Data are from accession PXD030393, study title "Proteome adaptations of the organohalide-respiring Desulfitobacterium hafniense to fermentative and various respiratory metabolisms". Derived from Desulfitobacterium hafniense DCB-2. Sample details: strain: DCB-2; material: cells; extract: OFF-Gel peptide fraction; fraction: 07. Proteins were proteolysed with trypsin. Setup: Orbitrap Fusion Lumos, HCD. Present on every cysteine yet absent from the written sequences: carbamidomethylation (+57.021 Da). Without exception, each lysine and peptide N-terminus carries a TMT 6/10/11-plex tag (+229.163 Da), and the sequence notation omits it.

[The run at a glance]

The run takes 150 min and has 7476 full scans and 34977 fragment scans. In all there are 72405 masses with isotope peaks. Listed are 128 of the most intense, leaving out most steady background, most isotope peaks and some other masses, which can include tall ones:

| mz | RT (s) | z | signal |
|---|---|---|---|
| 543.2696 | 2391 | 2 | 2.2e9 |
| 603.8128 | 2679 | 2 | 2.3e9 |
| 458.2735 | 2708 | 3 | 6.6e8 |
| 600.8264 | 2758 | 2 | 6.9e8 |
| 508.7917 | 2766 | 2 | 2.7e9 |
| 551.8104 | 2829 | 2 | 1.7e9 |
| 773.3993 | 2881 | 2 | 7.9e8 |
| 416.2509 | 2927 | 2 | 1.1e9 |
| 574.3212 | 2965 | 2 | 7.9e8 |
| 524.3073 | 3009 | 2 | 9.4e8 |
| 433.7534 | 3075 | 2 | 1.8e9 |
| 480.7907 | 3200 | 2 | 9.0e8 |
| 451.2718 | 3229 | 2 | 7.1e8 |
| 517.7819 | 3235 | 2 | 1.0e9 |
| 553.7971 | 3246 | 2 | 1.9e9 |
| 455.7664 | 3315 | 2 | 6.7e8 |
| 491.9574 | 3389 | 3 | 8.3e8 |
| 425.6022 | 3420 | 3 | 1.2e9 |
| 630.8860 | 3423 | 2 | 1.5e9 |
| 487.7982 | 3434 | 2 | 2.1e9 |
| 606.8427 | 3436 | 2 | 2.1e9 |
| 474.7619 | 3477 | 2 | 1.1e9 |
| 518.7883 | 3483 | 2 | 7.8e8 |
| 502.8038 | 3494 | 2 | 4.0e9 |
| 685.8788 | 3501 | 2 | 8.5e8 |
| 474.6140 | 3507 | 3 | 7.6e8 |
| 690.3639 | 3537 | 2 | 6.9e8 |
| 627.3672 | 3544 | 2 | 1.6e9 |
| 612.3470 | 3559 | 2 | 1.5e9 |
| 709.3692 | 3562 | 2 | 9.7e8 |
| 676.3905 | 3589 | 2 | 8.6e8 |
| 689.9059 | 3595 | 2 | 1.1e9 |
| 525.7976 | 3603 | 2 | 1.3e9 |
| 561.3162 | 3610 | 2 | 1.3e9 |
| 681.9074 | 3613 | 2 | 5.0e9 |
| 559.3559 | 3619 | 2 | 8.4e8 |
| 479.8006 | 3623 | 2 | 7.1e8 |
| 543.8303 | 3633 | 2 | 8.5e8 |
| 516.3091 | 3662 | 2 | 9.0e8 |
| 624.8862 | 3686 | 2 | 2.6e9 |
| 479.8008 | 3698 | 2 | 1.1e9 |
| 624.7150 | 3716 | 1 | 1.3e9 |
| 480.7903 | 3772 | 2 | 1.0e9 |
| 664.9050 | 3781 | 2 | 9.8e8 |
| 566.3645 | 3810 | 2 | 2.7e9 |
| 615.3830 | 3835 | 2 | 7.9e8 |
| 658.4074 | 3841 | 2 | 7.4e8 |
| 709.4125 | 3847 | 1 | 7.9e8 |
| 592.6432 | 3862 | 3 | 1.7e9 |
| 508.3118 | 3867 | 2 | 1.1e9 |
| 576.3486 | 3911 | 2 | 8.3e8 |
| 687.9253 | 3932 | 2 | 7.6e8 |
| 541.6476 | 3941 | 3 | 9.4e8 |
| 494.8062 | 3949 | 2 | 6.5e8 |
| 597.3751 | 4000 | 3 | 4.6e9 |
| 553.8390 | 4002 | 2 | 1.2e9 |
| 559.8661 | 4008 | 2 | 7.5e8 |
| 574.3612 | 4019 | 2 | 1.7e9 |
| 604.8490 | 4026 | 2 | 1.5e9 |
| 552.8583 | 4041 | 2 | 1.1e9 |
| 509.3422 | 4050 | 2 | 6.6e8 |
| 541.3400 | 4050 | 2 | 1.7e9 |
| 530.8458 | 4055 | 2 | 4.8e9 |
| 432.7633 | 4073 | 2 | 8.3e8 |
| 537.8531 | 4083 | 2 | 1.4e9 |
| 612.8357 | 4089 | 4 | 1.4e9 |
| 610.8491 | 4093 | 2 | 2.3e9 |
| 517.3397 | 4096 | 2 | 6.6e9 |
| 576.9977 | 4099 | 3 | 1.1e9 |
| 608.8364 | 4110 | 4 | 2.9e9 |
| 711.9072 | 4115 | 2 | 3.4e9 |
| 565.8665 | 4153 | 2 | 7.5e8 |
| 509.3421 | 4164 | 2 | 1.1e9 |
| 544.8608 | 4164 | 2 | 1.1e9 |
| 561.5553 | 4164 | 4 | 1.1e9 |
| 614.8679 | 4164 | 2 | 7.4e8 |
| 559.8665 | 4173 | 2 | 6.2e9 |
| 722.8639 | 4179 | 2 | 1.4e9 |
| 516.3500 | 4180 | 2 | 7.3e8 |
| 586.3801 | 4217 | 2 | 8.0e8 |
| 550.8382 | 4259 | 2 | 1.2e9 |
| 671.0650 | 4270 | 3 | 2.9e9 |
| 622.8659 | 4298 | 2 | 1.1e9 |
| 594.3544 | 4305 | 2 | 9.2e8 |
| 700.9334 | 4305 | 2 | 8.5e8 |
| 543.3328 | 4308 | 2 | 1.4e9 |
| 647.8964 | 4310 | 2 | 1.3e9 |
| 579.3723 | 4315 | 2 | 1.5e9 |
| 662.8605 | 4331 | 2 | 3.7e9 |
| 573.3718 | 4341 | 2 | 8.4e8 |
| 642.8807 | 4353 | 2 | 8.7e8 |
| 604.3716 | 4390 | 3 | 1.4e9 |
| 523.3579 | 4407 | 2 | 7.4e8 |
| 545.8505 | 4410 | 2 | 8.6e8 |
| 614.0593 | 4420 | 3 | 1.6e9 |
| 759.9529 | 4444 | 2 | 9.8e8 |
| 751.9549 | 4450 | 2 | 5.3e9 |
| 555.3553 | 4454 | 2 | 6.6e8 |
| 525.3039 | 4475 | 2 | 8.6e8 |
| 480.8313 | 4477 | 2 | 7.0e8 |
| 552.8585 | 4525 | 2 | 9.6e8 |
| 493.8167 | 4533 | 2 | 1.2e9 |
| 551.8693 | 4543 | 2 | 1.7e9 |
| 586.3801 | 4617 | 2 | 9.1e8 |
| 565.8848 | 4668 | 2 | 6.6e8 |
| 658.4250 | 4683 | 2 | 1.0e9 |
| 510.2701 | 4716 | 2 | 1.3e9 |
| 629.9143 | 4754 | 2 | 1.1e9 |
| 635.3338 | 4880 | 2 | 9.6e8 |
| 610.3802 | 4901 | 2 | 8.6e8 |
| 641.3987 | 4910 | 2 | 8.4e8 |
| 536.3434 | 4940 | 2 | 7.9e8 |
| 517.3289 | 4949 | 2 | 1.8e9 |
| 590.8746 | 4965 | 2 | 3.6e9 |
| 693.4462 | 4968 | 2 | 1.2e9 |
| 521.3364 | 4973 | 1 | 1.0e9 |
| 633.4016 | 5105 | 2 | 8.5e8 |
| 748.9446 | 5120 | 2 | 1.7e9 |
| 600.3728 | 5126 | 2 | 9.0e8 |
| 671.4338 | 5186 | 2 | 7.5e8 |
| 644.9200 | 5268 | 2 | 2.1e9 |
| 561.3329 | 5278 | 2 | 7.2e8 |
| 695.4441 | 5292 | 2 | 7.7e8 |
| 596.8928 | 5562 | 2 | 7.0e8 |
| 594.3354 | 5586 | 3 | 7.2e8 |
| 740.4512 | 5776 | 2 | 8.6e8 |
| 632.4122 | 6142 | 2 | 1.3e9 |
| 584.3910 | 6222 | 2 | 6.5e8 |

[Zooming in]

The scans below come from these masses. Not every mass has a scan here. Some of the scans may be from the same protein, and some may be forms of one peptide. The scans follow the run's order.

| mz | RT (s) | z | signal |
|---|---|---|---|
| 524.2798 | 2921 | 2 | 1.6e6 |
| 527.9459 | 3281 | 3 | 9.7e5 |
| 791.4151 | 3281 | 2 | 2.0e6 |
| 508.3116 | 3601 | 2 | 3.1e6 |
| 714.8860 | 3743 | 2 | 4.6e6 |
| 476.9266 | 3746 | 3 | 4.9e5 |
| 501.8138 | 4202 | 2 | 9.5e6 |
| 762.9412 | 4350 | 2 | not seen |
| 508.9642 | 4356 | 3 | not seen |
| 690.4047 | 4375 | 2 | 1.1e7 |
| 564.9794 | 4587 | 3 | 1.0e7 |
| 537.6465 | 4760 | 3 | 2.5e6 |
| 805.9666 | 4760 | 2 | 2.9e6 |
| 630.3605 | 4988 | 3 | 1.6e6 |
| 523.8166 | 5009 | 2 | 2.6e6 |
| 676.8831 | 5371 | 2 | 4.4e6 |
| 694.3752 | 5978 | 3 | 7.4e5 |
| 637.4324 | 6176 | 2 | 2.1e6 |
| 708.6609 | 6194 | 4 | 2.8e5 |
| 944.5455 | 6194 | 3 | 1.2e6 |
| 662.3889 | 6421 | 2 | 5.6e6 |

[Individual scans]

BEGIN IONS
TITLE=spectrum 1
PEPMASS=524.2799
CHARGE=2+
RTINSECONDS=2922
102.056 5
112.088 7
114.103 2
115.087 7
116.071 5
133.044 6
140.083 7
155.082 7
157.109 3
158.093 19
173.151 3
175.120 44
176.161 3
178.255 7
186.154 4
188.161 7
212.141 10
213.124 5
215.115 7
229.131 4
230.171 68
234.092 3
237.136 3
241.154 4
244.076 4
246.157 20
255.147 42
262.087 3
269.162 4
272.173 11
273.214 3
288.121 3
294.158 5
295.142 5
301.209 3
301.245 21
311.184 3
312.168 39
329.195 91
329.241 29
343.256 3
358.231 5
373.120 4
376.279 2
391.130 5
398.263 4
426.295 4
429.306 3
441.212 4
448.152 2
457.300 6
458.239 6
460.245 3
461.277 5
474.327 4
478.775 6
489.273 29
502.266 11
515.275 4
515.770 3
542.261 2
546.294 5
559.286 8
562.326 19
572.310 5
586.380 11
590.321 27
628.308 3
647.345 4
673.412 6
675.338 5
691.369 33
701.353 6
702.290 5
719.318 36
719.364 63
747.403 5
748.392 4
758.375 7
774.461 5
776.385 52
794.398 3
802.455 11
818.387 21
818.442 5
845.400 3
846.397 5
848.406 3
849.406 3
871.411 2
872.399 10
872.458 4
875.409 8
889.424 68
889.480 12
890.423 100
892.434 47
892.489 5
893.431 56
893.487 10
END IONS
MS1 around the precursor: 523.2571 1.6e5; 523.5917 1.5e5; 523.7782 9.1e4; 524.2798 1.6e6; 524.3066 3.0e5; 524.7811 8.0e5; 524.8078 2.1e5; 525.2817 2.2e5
Annotated peaks: 175.120 = y1 +R | 272.173 = y2 +P | 329.195 = y3 +G | 458.239 = y4 +E | 559.286 = y5 +T | 719.318 = y6 +C | 329.241 = b1 +V | 489.273 = b2 +C | 590.321 = b3 +T | 719.364 = b4 +E | 776.385 = b5 +G | 157.109 = y1-H2O | 158.093 = y1-NH3 | 255.147 = y2-NH3 | 311.184 = y3-H2O | 312.168 = y3-NH3 | 441.212 = y4-NH3 | 542.261 = y5-NH3 | 702.290 = y6-NH3 | 572.310 = b3-H2O | 701.353 = b4-H2O | 758.375 = b5-H2O | 301.245 = a1 | 461.277 = a2 | 562.326 = a3 | 691.369 = a4 | 748.392 = a5 | 515.275 = precursor-H2O²⁺ | 515.770 = precursor-NH3²⁺ | 155.082 = int(GP) | 234.092 = int(CT-CO) | 244.076 = int(CT-H2O) | 262.087 = int(CT) | 288.121 = int(TEG) | 373.120 = int(CTE-H2O) | 391.130 = int(CTE) | 448.152 = int(CTEG) | 102.056 = immonium E | 112.088 = immonium R-NH3 | 133.044 = immonium C(cam) | 230.171 = intact tag
Peptide matches:
#1 VCTEGPR: secure

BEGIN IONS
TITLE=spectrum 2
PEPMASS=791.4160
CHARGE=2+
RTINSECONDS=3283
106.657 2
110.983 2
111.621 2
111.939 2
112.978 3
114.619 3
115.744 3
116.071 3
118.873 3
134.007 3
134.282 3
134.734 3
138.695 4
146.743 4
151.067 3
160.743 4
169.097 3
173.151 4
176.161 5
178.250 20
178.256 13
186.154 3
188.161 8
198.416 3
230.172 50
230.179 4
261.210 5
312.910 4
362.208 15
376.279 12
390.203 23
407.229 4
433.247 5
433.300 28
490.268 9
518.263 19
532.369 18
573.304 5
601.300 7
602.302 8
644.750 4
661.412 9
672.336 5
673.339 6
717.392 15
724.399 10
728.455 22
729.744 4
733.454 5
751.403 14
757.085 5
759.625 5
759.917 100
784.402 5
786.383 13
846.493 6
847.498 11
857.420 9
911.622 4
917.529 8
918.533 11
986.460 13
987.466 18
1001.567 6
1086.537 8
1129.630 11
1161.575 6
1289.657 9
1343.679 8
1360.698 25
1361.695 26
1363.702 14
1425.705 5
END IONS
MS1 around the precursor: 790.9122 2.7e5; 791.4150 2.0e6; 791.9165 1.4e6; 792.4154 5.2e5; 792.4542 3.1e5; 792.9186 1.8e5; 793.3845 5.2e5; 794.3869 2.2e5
Annotated peaks: 376.279 = y1 +K | 433.300 = y2 +G | 532.369 = y3 +V | 661.412 = y4 +E | 846.493 = y6 +NA | 917.529 = y7 +A | 390.203 = b1 +C | 518.263 = b2 +Q | 601.300 = b3-CH4SO | 672.336 = b4-CH4SO | 786.383 = b5-CH4SO | 857.420 = b6-CH4SO | 986.460 = b7-CH4SO | 362.208 = a1 | 490.268 = a2 | 230.172 = intact tag
Peptide matches:
#1 CQM[+15.9949]ANAEVGK: secure

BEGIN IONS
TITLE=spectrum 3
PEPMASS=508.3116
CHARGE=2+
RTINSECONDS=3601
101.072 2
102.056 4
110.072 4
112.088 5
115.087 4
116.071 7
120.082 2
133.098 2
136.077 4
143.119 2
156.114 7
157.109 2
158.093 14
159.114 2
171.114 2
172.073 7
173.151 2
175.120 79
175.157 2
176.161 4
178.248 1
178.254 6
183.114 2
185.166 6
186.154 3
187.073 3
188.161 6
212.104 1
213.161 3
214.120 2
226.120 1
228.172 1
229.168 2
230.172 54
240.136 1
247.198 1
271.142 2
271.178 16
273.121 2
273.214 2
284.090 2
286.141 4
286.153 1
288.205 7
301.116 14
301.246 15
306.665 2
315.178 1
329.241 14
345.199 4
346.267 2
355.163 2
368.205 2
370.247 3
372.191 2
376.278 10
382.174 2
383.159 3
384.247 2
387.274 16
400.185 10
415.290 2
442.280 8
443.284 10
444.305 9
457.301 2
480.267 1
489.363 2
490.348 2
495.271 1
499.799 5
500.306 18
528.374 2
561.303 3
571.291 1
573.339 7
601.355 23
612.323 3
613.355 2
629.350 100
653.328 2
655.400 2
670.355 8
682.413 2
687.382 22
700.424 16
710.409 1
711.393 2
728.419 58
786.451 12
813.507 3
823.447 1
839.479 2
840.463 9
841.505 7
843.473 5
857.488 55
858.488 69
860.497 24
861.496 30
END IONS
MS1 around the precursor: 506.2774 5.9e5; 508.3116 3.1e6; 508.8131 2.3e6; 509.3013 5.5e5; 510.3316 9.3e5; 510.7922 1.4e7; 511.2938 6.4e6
Annotated peaks: 175.120 = y1 +R | 288.205 = y2 +I | 387.274 = y3 +V | 573.339 = y5 +GE | 687.382 = y6 +N | 329.241 = b1 +V | 443.284 = b2 +N | 500.306 = b3 +G | 629.350 = b4 +E | 728.419 = b5 +V | 841.505 = b6 +I | 157.109 = y1-H2O | 158.093 = y1-NH3 | 271.178 = y2-NH3 | 370.247 = y3-NH3 | 670.355 = y6-NH3 | 612.323 = b4-NH3 | 710.409 = b5-H2O | 711.393 = b5-NH3 | 301.246 = a1 | 415.290 = a2 | 601.355 = a4 | 700.424 = a5 | 813.507 = a6 | 499.799 = precursor-NH3²⁺ | 172.073 = int(NG) | 185.166 = int(VI-CO) | 187.073 = int(GE) | 213.161 = int(VI) | 286.141 = int(GEV) | 301.116 = int(NGE) | 400.185 = int(NGEV) | 102.056 = immonium E | 112.088 = immonium R-NH3 | 230.172 = intact tag
Peptide matches:
#1 VNGEVIR: secure

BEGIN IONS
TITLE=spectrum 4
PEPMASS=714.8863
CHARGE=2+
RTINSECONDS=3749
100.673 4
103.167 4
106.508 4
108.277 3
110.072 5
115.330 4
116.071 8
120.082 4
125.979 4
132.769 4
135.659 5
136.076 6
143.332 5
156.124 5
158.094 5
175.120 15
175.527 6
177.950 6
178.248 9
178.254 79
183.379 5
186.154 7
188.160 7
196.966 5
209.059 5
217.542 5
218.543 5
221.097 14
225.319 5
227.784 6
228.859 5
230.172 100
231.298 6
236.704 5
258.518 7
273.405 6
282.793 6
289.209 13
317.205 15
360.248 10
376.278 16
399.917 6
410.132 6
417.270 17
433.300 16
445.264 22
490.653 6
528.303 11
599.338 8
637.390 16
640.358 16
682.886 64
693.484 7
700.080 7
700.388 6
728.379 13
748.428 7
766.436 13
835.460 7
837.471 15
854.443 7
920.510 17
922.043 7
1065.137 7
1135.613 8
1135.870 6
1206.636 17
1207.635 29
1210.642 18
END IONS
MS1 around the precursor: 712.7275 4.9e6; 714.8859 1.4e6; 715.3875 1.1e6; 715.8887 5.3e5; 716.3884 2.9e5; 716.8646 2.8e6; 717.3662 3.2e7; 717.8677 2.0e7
Annotated peaks: 376.278 = y1 +K | 433.300 = y2 +G | 637.390 = y4 +GF | 766.436 = y5 +E | 837.471 = y6 +A | 317.205 = b1 +S | 445.264 = b2 +Q | 748.428 = y5-H2O | 920.510 = y7-CH4SO | 528.303 = b3-CH4SO | 599.338 = b4-CH4SO | 728.379 = b5-CH4SO | 289.209 = a1 | 417.270 = a2 | 682.886 = precursor-CH4SO²⁺ | 120.082 = immonium F | 230.172 = intact tag
Peptide matches:
#1 SQM[+15.9949]AEGFGK: secure

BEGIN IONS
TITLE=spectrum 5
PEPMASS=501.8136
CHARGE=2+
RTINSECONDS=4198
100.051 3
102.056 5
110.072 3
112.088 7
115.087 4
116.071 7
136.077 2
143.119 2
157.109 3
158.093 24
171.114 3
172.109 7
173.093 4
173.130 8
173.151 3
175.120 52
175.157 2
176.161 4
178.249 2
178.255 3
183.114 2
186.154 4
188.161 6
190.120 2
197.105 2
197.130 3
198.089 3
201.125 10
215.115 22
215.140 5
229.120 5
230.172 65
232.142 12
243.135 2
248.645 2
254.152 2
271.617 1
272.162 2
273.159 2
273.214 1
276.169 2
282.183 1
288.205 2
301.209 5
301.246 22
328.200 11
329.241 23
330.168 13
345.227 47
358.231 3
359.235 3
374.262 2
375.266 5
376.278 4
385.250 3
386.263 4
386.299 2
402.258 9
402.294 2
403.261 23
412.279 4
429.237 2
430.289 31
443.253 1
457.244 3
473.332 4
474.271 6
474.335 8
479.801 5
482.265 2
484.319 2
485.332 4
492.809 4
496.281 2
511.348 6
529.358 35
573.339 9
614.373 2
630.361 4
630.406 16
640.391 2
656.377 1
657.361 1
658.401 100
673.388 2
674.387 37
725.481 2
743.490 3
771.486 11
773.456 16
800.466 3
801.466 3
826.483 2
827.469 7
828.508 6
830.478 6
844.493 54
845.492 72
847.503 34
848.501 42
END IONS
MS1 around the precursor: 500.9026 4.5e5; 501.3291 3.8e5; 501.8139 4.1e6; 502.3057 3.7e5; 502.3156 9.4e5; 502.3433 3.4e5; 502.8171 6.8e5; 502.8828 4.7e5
Annotated peaks: 175.120 = y1 +R | 232.142 = y2 +G | 345.227 = y3 +I | 474.271 = y4 +E | 573.339 = y5 +V | 674.387 = y6 +T | 329.241 = b1 +V | 430.289 = b2 +T | 529.358 = b3 +V | 658.401 = b4 +E | 771.486 = b5 +I | 828.508 = b6 +G | 157.109 = y1-H2O | 158.093 = y1-NH3 | 215.115 = y2-NH3 | 328.200 = y3-NH3 | 457.244 = y4-NH3 | 656.377 = y6-H2O | 657.361 = y6-NH3 | 412.279 = b2-H2O | 511.348 = b3-H2O | 640.391 = b4-H2O | 301.246 = a1 | 402.294 = a2 | 630.406 = a4 | 743.490 = a5 | 492.809 = precursor-H2O²⁺ | 143.119 = int(IG-CO) | 171.114 = int(IG) | 173.130 = int(TV-CO) | 183.114 = int(TV-H2O) | 201.125 = int(TV) | 215.140 = int(EI-CO) | 229.120 = int(VE) | 243.135 = int(EI) | 330.168 = int(TVE) | 443.253 = int(TVEI) | 102.056 = immonium E | 112.088 = immonium R-NH3 | 230.172 = intact tag
Peptide matches:
#1 VTVEIGR: secure

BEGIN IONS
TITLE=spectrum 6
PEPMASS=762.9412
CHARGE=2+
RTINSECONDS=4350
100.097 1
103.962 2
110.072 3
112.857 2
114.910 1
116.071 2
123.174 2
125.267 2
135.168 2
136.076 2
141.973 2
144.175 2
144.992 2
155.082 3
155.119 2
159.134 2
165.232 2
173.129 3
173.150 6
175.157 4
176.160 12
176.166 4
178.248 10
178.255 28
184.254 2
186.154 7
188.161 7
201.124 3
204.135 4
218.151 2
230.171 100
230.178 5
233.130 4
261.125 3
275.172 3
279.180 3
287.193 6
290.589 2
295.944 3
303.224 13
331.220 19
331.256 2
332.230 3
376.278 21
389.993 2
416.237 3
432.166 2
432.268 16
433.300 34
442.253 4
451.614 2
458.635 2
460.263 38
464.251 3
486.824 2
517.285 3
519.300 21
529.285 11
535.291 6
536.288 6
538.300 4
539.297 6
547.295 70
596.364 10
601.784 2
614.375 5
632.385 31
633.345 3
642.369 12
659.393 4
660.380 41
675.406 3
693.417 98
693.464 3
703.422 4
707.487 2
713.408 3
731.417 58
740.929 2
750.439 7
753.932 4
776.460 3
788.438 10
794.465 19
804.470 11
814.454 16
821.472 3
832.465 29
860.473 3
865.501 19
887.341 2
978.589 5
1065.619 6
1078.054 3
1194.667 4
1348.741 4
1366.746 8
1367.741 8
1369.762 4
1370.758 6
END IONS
Annotated peaks: 376.278 = y1 +K | 433.300 = y2 +G | 596.364 = y3 +Y | 693.417 = y4 +P | 794.465 = y5 +T | 865.501 = y6 +A | 978.589 = y7 +I | 1065.619 = y8 +S | 1194.667 = y9 +E | 331.220 = b1 +T | 460.263 = b2 +E | 547.295 = b3 +S | 660.380 = b4 +I | 731.417 = b5 +A | 832.465 = b6 +T | 675.406 = y4-H2O | 776.460 = y5-H2O | 442.253 = b2-H2O | 529.285 = b3-H2O | 642.369 = b4-H2O | 713.408 = b5-H2O | 814.454 = b6-H2O | 303.224 = a1 | 432.268 = a2 | 519.300 = a3 | 632.385 = a4 | 703.422 = a5 | 804.470 = a6 | 753.932 = precursor-H2O²⁺ | 173.129 = int(SI-CO) | 201.124 = int(SI) | 233.130 = int(PY-CO) | 261.125 = int(PY) | 136.076 = immonium Y | 230.171 = intact tag
Peptide matches:
#1 TESIATPYGK: secure

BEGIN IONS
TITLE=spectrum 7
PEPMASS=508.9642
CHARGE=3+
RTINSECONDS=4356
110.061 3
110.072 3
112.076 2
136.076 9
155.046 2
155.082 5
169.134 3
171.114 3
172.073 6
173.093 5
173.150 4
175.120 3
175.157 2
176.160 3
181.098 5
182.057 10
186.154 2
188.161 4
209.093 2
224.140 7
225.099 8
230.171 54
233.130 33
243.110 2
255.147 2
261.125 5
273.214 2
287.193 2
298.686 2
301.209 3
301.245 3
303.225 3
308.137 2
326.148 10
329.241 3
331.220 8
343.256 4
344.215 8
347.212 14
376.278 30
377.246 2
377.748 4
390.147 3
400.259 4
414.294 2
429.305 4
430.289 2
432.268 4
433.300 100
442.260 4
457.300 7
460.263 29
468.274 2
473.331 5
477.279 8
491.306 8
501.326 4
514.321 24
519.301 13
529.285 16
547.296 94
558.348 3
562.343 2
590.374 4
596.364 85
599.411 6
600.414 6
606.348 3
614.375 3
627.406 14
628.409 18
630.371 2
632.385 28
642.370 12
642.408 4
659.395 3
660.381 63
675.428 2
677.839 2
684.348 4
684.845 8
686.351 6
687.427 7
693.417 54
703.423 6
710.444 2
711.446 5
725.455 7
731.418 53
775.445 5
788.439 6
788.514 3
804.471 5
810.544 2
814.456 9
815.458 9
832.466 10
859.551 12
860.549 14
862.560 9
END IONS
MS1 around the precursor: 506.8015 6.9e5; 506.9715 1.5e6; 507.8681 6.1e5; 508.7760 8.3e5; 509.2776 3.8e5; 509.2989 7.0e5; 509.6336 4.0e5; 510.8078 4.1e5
Same neutral mass as scan 6, in a different charge state and at about the same time. Shared peaks include scan 6's b3, b4, b5, b6, y1, y2, y3 and y4.
Annotated peaks: 376.278 = y1 +K | 433.300 = y2 +G | 596.364 = y3 +Y | 298.686 = y3²⁺ | 693.417 = y4 +P | 347.212 = y4²⁺ | 331.220 = b1 +T | 460.263 = b2 +E | 547.296 = b3 +S | 660.381 = b4 +I | 731.418 = b5 +A | 832.466 = b6 +T | 529.285 = b3-H2O | 642.370 = b4-H2O | 814.456 = b6-H2O | 303.225 = a1 | 432.268 = a2 | 519.301 = a3 | 632.385 = a4 | 703.423 = a5 | 804.471 = a6 | 155.082 = int(AT-H2O) | 173.093 = int(AT) | 233.130 = int(PY-CO) | 261.125 = int(PY) | 136.076 = immonium Y | 230.171 = intact tag | 815.458 = b6-H2O 13C
Peptide matches:
#1 TESIATPYGK: secure

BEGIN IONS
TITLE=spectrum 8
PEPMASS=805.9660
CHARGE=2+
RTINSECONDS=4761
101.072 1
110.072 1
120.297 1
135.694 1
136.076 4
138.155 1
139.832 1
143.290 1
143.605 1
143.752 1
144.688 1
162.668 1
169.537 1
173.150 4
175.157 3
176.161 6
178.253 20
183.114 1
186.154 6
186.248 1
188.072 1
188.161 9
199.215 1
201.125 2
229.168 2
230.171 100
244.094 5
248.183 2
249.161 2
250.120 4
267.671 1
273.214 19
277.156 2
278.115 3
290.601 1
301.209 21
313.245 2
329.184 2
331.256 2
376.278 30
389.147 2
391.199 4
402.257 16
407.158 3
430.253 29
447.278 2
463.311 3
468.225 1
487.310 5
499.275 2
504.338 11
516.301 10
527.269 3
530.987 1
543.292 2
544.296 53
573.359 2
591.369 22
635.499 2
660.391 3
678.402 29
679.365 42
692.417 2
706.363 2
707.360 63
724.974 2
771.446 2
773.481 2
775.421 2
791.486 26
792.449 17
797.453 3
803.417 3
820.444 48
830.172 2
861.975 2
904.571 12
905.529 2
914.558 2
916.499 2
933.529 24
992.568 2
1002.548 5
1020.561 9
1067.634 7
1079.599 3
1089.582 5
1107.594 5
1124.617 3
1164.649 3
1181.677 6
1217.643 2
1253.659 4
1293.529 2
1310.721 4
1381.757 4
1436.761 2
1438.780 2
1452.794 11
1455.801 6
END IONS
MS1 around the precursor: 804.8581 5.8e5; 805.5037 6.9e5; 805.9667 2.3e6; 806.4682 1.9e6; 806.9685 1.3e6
Annotated peaks: 376.278 = y1 +K | 504.338 = y2 +Q | 591.369 = y3 +S | 678.402 = y4 +S | 791.486 = y5 +L | 904.571 = y6 +L | 1067.634 = y7 +Y | 1181.677 = y8 +N | 1310.721 = y9 +E | 301.209 = b1 +A | 430.253 = b2 +E | 544.296 = b3 +N | 707.360 = b4 +Y | 820.444 = b5 +L | 933.529 = b6 +L | 1020.561 = b7 +S | 1107.594 = b8 +S | 487.310 = y2-NH3 | 573.359 = y3-H2O | 660.391 = y4-H2O | 773.481 = y5-H2O | 1164.649 = y8-NH3 | 527.269 = b3-NH3 | 803.417 = b5-NH3 | 916.499 = b6-NH3 | 1002.548 = b7-H2O | 1089.582 = b8-H2O | 1217.643 = b9-H2O | 273.214 = a1 | 402.257 = a2 | 516.301 = a3 | 679.365 = a4 | 792.449 = a5 | 905.529 = a6 | 992.568 = a7 | 1079.599 = a8 | 797.453 = precursor-NH3²⁺ | 183.114 = int(LS-H2O) | 201.125 = int(LS) | 244.094 = int(EN) | 249.161 = int(YL-CO) | 250.120 = int(NY-CO) | 277.156 = int(YL) | 278.115 = int(NY) | 389.147 = int(ENY-H2O) | 391.199 = int(NYL) | 407.158 = int(ENY) | 101.072 = immonium Q | 136.076 = immonium Y | 230.171 = intact tag
Peptide matches:
#1 AENYLLSSQK: secure

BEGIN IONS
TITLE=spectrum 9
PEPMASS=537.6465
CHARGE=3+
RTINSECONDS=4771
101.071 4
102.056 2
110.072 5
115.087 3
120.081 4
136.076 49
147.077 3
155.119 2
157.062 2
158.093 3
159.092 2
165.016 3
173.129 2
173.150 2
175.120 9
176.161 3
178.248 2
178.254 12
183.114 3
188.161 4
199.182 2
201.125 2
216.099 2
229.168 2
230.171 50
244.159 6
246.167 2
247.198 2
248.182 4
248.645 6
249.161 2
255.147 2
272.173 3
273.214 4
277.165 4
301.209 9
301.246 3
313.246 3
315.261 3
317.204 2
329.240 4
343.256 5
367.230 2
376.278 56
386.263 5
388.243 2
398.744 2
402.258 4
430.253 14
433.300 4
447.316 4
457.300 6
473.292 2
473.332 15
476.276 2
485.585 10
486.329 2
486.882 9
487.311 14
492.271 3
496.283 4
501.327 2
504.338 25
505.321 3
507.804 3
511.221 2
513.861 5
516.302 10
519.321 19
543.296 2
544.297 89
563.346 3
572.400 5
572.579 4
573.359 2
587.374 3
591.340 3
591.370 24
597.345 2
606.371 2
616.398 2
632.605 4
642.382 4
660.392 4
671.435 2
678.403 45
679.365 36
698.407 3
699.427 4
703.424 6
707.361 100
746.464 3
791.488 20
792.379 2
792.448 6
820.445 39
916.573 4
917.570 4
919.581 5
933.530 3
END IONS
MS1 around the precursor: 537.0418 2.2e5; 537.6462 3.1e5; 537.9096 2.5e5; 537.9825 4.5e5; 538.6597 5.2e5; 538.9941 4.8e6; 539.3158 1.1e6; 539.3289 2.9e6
The same neutral mass as scan 8, in a different charge state and at about the same time. Recurring here: scan 8's b4, b5, b6, y1, y2, y3, y4 and y5.
Annotated peaks: 376.278 = y1 +K | 504.338 = y2 +Q | 591.370 = y3 +S | 678.403 = y4 +S | 791.488 = y5 +L | 591.340 = y8²⁺ +NYL | 301.209 = b1 +A | 430.253 = b2 +E | 544.297 = b3 +N | 707.361 = b4 +Y | 820.445 = b5 +L | 933.530 = b6 +L | 486.329 = y2-H2O | 487.311 = y2-NH3 | 244.159 = y2-NH3²⁺ | 573.359 = y3-H2O | 660.392 = y4-H2O | 273.214 = a1 | 402.258 = a2 | 516.302 = a3 | 679.365 = a4 | 792.448 = a5 | 173.129 = int(LS-CO) | 183.114 = int(LS-H2O) | 201.125 = int(LS) | 216.099 = int(SQ) | 101.071 = immonium Q | 102.056 = immonium E | 136.076 = immonium Y | 230.171 = intact tag
Peptide matches:
#1 AENYLLSSQK: secure

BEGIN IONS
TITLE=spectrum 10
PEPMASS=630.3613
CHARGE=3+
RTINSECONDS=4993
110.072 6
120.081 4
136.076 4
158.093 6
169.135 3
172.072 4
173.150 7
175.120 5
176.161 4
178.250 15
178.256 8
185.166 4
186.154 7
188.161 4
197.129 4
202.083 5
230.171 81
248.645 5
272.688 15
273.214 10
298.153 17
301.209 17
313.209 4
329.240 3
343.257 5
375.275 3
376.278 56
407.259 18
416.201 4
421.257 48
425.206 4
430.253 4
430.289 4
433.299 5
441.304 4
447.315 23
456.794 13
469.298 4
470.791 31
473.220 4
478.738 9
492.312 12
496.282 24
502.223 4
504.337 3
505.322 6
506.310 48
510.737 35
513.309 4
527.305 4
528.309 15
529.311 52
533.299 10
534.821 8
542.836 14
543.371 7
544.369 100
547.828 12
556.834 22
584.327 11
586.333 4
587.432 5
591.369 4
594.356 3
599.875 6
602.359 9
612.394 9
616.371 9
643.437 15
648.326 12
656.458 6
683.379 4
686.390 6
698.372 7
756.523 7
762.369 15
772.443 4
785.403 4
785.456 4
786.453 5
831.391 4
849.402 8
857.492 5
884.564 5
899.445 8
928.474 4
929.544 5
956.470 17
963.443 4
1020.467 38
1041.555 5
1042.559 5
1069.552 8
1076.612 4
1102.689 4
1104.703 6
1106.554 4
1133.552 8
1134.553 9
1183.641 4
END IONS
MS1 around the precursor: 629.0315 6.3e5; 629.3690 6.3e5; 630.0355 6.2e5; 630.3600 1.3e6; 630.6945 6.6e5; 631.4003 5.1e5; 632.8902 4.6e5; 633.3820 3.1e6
Annotated peaks: 376.278 = y1 +K | 447.315 = y2 +A | 544.369 = y3 +P | 272.688 = y3²⁺ | 643.437 = y4 +V | 756.523 = y5 +L | 533.299 = b3 +M[+15.9949]GV | 648.326 = b4 +D | 762.369 = b5 +N | 849.402 = b6 +S | 963.443 = b7 +N | 1020.467 = b8 +G | 1133.552 = b9 +L | 430.289 = y2-NH3 | 469.298 = b3-CH4SO | 584.327 = b4-CH4SO | 698.372 = b5-CH4SO | 785.403 = b6-CH4SO | 831.391 = b6-H2O | 899.445 = b7-CH4SO | 956.470 = b8-CH4SO | 1069.552 = b9-CH4SO | 230.171 = intact tag | 1134.553 = b9 13C
Peptide matches:
#1 M[+15.9949]GVDNSNGLLVPAK: secure

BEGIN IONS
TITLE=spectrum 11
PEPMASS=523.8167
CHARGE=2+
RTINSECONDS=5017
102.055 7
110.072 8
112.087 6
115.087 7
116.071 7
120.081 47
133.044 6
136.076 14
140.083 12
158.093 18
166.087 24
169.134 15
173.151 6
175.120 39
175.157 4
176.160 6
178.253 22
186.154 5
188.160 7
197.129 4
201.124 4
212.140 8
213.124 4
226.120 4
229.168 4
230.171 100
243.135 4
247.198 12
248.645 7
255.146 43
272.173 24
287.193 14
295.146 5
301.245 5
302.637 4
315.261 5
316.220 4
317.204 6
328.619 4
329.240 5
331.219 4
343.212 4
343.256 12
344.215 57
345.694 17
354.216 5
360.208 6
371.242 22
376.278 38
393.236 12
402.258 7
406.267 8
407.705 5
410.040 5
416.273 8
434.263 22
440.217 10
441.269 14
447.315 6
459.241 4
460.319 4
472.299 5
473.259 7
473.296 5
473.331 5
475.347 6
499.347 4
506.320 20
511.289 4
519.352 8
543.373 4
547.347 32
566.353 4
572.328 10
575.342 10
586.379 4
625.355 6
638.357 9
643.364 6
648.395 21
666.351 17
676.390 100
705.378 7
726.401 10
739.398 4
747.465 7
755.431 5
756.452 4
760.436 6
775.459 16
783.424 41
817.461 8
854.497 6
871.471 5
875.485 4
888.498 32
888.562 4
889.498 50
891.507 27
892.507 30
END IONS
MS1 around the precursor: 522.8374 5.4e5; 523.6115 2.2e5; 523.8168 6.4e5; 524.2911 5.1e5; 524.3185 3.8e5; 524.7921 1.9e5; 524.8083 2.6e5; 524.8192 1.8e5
Annotated peaks: 175.120 = y1 +R | 272.173 = y2 +P | 371.242 = y3 +V | 760.436 = y6 +FLE | 287.193 = b1 +G | 434.263 = b2 +F | 547.347 = b3 +L | 676.390 = b4 +E | 775.459 = b5 +V | 158.093 = y1-NH3 | 255.146 = y2-NH3 | 354.216 = y3-NH3 | 854.497 = b6-H2O | 406.267 = a2 | 519.352 = a3 | 648.395 = a4 | 747.465 = a5 | 102.055 = immonium E | 112.087 = immonium R-NH3 | 120.081 = immonium F | 230.171 = intact tag
Peptide matches:
#1 GFLEVPR: secure

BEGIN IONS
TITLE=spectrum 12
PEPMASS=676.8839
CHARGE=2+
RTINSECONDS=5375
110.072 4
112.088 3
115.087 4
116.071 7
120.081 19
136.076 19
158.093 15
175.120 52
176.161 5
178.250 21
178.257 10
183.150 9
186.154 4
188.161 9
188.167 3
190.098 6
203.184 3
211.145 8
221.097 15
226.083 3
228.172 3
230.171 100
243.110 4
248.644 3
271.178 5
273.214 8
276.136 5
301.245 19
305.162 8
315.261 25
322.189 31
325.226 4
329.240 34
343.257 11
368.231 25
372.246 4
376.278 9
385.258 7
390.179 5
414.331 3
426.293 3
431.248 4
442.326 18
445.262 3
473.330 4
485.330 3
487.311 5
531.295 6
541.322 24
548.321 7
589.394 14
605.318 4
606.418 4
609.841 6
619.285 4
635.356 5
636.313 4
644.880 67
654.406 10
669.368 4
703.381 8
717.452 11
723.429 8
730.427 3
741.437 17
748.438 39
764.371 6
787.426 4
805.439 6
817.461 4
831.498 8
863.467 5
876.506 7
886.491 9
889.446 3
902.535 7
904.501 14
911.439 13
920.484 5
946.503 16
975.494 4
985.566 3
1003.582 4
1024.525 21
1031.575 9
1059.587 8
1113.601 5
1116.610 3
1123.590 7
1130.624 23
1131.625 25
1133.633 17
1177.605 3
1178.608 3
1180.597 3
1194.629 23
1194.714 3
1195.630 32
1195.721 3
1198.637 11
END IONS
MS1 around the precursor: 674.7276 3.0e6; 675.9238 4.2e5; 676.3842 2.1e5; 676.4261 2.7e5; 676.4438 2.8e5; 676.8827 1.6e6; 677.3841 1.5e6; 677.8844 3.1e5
Annotated peaks: 175.120 = y1 +R | 322.189 = y2 +F | 636.313 = y5 +NAE | 764.371 = y6 +Q | 911.439 = y7 +F | 1024.525 = y8 +I | 329.240 = b1 +V | 442.326 = b2 +I | 589.394 = b3 +F | 717.452 = b4 +Q | 831.498 = b5 +N | 902.535 = b6 +A | 1031.575 = b7 +E | 158.093 = y1-NH3 | 305.162 = y2-NH3 | 619.285 = y5-NH3 | 301.245 = a1 | 414.331 = a2 | 1003.582 = a7 | 390.179 = int(FQN) | 112.088 = immonium R-NH3 | 120.081 = immonium F | 230.171 = intact tag
Peptide matches:
#1 VIFQNAEFR: secure

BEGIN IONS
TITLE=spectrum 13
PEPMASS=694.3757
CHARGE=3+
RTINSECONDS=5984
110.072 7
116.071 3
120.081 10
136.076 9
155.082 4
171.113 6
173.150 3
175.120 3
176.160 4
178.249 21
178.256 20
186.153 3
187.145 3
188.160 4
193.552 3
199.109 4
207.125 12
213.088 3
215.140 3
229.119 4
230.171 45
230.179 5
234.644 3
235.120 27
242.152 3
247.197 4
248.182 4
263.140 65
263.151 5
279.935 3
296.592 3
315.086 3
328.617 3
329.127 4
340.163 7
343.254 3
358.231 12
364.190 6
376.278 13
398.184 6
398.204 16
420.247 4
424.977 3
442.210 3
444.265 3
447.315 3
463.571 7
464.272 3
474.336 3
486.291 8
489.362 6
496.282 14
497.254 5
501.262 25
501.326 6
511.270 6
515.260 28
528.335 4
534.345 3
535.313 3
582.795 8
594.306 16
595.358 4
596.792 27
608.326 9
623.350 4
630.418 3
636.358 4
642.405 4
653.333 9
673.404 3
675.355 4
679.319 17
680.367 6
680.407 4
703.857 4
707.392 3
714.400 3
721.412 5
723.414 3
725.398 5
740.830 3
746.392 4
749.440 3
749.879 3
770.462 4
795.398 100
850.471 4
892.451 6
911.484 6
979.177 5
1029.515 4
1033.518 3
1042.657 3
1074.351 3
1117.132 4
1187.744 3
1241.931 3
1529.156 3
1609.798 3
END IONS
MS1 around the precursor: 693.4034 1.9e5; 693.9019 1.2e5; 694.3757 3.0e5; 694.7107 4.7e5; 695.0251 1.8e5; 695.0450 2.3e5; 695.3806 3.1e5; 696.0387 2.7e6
Annotated peaks: 263.140 = y2 +PF | 364.190 = y3 +T | 358.231 = b1 +Q | 486.291 = b2 +Q | 623.350 = b3 +H | 680.367 = b4 +G | 795.398 = b5 +D | 398.204 = b5²⁺ | 892.451 = b6 +P | 1029.515 = b7 +H | 515.260 = b7²⁺ | 596.792 = b8²⁺ +Y | 653.333 = b9²⁺ +L | 703.857 = b10²⁺ +T | 850.471 = b13-H2O²⁺ | 595.358 = a3 | 171.113 = int(TP-CO) | 187.145 = int(LT-CO) | 199.109 = int(TP) | 207.125 = int(PH-CO) | 213.088 = int(DP) | 215.140 = int(LT) | 235.120 = int(PH) | 398.184 = int(PHY) | 511.270 = int(PHYL) | 725.398 = int(PHYLTI) | 110.072 = immonium H | 120.081 = immonium F | 136.076 = immonium Y | 230.171 = intact tag
Peptide matches:
#1 QQHGDPHYLTIVVTPF: secure

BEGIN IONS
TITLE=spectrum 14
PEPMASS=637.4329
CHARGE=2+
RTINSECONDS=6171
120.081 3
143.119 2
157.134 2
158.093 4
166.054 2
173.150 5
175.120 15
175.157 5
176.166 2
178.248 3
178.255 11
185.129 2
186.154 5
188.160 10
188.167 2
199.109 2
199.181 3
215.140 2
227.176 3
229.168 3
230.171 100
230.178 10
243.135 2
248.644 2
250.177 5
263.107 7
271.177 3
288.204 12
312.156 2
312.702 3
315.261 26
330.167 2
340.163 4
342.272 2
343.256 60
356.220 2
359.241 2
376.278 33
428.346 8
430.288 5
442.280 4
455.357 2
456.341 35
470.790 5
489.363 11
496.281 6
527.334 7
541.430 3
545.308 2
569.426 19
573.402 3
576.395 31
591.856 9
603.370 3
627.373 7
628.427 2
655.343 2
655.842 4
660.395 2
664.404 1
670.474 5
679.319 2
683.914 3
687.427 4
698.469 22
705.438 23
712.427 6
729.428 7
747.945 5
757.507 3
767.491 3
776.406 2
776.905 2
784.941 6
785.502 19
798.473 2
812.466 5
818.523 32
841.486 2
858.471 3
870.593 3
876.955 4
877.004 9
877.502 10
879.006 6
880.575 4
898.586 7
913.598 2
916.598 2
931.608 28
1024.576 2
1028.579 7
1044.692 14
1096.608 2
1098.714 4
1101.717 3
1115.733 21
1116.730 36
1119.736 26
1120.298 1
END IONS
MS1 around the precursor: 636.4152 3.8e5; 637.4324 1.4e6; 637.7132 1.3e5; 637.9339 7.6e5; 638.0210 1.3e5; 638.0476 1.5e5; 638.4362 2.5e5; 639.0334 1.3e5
Annotated peaks: 376.278 = y1 +K | 489.363 = y2 +L | 576.395 = y3 +S | 705.438 = y4 +E | 818.523 = y5 +L | 931.608 = y6 +L | 343.256 = b1 +L | 456.341 = b2 +L | 569.426 = b3 +L | 698.469 = b4 +E | 785.502 = b5 +S | 898.586 = b6 +L | 687.427 = y4-H2O | 913.598 = y6-H2O | 767.491 = b5-H2O | 880.575 = b6-H2O | 315.261 = a1 | 428.346 = a2 | 541.430 = a3 | 670.474 = a4 | 757.507 = a5 | 870.593 = a6 | 628.427 = precursor-H2O²⁺ | 199.181 = int(LL-CO) | 215.140 = int(LE-CO) | 227.176 = int(LL) | 243.135 = int(LE) | 312.156 = int(LES-H2O) | 330.167 = int(LES) | 356.220 = int(LLE) | 230.171 = intact tag
Peptide matches:
#1 LLLESLK: favoured
#2 LILESLK: outside chance

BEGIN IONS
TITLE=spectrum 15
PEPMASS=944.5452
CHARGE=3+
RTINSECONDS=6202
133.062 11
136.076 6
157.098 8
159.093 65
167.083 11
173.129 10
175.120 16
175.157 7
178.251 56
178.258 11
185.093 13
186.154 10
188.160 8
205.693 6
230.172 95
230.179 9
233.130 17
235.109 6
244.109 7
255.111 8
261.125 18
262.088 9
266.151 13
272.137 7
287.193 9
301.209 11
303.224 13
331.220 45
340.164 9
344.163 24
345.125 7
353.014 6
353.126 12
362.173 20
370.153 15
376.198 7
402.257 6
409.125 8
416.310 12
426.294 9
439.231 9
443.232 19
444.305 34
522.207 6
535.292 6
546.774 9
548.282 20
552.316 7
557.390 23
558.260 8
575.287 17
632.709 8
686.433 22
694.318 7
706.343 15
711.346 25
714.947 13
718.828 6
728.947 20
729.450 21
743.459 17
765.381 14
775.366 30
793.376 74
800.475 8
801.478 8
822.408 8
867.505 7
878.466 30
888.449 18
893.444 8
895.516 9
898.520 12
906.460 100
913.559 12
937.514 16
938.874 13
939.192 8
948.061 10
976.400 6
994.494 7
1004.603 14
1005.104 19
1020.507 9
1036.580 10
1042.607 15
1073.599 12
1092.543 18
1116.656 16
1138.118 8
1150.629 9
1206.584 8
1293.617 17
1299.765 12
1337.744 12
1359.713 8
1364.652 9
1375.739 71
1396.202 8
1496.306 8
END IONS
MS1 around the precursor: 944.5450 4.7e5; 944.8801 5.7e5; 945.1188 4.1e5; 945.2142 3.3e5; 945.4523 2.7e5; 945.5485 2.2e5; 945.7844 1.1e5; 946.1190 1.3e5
Annotated peaks: 175.120 = y1 +R | 376.198 = y3 +SN | 548.282 = y5 +AT | 711.346 = y6 +Y | 937.514 = y8 +LI | 1036.580 = y9 +V | 1150.629 = y10 +N | 1375.739 = y12 +PQ | 895.516 = y14²⁺ +GK | 1073.599 = y18²⁺ | 1138.118 = y19²⁺ +E | 331.220 = b1 +T | 444.305 = b2 +L | 557.390 = b3 +L | 686.433 = b4 +E | 743.459 = b5 +G | 800.475 = b6 +G | 913.559 = b7 +L | 1042.607 = b8 +E | 728.947 = b10²⁺ +GK | 898.520 = b13²⁺ +PQN | 948.061 = b14²⁺ +V | 1004.603 = b15²⁺ +L | 272.137 = y2-NH3 | 694.318 = y6-NH3 | 426.294 = b2-H2O | 303.224 = a1 | 416.310 = a2 | 938.874 = precursor-NH3³⁺ | 340.164 = int(PQN) | 439.231 = int(PQNV) | 552.316 = int(PQNVL) | 136.076 = immonium Y | 230.172 = intact tag | 729.450 = b10²⁺ 13C | 1005.104 = b15²⁺ 13C
Peptide matches:
#1 TLLEGGLEGKPQNVLIYATSNR: secure

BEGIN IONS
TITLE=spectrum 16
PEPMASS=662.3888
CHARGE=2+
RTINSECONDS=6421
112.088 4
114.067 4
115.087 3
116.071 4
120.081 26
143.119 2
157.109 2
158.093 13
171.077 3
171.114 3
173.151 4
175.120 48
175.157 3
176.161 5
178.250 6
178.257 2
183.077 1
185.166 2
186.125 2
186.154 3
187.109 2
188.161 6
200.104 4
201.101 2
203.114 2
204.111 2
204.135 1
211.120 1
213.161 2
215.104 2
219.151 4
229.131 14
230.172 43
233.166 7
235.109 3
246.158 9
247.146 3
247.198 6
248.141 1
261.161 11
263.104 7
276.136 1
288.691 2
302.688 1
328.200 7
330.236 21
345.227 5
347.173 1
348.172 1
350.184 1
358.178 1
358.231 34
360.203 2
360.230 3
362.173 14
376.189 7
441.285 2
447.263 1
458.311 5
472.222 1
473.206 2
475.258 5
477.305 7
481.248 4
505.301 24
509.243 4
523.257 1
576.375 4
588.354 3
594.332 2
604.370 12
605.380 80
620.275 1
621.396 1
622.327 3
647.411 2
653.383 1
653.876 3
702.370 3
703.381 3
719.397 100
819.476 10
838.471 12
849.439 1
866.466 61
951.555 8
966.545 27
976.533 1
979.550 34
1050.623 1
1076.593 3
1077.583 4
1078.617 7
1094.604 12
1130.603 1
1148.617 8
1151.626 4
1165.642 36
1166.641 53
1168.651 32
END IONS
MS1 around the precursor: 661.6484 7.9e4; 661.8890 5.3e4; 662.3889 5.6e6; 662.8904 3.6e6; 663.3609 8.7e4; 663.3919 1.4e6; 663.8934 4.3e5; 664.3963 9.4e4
Annotated peaks: 175.120 = y1 +R | 246.158 = y2 +A | 345.227 = y3 +V | 458.311 = y4 +L | 605.380 = y5 +F | 819.476 = y7 +VD | 966.545 = y8 +F | 358.231 = b1 +Q | 505.301 = b2 +F | 604.370 = b3 +V | 719.397 = b4 +D | 866.466 = b5 +F | 979.550 = b6 +L | 1078.617 = b7 +V | 157.109 = y1-H2O | 158.093 = y1-NH3 | 229.131 = y2-NH3 | 328.200 = y3-NH3 | 441.285 = y4-NH3 | 588.354 = y5-NH3 | 703.381 = y6-NH3 | 702.370 = b4-NH3 | 849.439 = b5-NH3 | 330.236 = a1 | 477.305 = a2 | 576.375 = a3 | 838.471 = a5 | 951.555 = a6 | 1050.623 = a7 | 653.383 = precursor-H2O²⁺ | 653.876 = precursor-NH3²⁺ | 143.119 = int(VA-CO) | 171.114 = int(VA) | 185.166 = int(LV-CO) | 187.109 = int(VD-CO) | 213.161 = int(LV) | 215.104 = int(VD) | 219.151 = int(FV-CO) | 233.166 = int(FL-CO) | 235.109 = int(DF-CO) | 247.146 = int(FV) | 261.161 = int(FL) | 263.104 = int(DF) | 360.230 = int(FLV) | 362.173 = int(FVD) | 376.189 = int(DFL) | 475.258 = int(VDFL) | 509.243 = int(FVDF) | 112.088 = immonium R-NH3 | 120.081 = immonium F | 230.172 = intact tag
Peptide matches:
#1 QFVDFLVAR: secure

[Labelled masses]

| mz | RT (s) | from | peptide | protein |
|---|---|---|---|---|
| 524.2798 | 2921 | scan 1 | VCTEGPR | Probable 6-oxopurine nucleoside phosphorylase (B8FRM2) |
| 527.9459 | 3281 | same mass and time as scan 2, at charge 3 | CQM[+15.9949]ANAEVGK | Probable 6-oxopurine nucleoside phosphorylase (B8FRM2) |
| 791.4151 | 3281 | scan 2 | CQM[+15.9949]ANAEVGK | Probable 6-oxopurine nucleoside phosphorylase (B8FRM2) |
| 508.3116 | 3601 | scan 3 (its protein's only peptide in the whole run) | VNGEVIR | Pseudouridine synthase (B8FPJ7) (rests on one peptide) |
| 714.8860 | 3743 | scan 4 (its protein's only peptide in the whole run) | SQM[+15.9949]AEGFGK | arsC (rests on one peptide) |
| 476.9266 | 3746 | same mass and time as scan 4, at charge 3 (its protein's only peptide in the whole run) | SQM[+15.9949]AEGFGK | arsC (rests on one peptide) |
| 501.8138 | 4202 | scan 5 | VTVEIGR | Probable 6-oxopurine nucleoside phosphorylase (B8FRM2) |
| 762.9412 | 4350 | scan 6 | TESIATPYGK | Probable 6-oxopurine nucleoside phosphorylase (B8FRM2) |
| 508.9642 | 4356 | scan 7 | TESIATPYGK | Probable 6-oxopurine nucleoside phosphorylase (B8FRM2) |
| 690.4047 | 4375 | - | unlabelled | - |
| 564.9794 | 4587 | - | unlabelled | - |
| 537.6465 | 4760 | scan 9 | AENYLLSSQK | AAA+ ATPase domain-containing protein (B8G2F2) |
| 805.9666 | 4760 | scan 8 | AENYLLSSQK | AAA+ ATPase domain-containing protein (B8G2F2) |
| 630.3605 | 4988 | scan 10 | M[+15.9949]GVDNSNGLLVPAK | Uncharacterized protein (B8FRX7) |
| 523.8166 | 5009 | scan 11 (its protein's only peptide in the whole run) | GFLEVPR | MFS transporter (B8FXP6) (rests on one peptide) |
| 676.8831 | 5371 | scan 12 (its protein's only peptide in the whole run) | VIFQNAEFR | ABC transporter related (B8FZS1) (rests on one peptide) |
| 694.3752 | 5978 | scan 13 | QQHGDPHYLTIVVTPF | Uncharacterized protein (B8FRX7) |
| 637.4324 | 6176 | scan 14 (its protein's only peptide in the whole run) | LLLESLK (I or L uncertain) | Acyl-CoA dehydrogenase domain protein (B8FXK0) (rests on one peptide) |
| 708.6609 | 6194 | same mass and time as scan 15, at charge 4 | TLLEGGLEGKPQNVLIYATSNR | AAA+ ATPase domain-containing protein (B8G2F2) |
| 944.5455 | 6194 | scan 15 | TLLEGGLEGKPQNVLIYATSNR | AAA+ ATPase domain-containing protein (B8G2F2) |
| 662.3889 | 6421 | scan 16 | QFVDFLVAR | AAA+ ATPase domain-containing protein (B8G2F2) |

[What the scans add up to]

- Scans 1, 2, 5, 6 and 7: 4 peptides of Probable 6-oxopurine nucleoside phosphorylase (Dhaf_3766, B8FRM2). These scans cover residues 17-33, 153-159 and 248-257 of its 258 residues.
- Scans 8, 9, 15 and 16: 3 peptides of AAA+ ATPase domain-containing protein (Dhaf_3284, B8G2F2). These scans cover residues 169-178, 336-357 and 444-452 of its 459 residues.
- Scans 10 and 13: 2 peptides of Uncharacterized protein (Dhaf_2078, B8FRX7). These scans cover residues 101-116 and 138-151 of its 341 residues.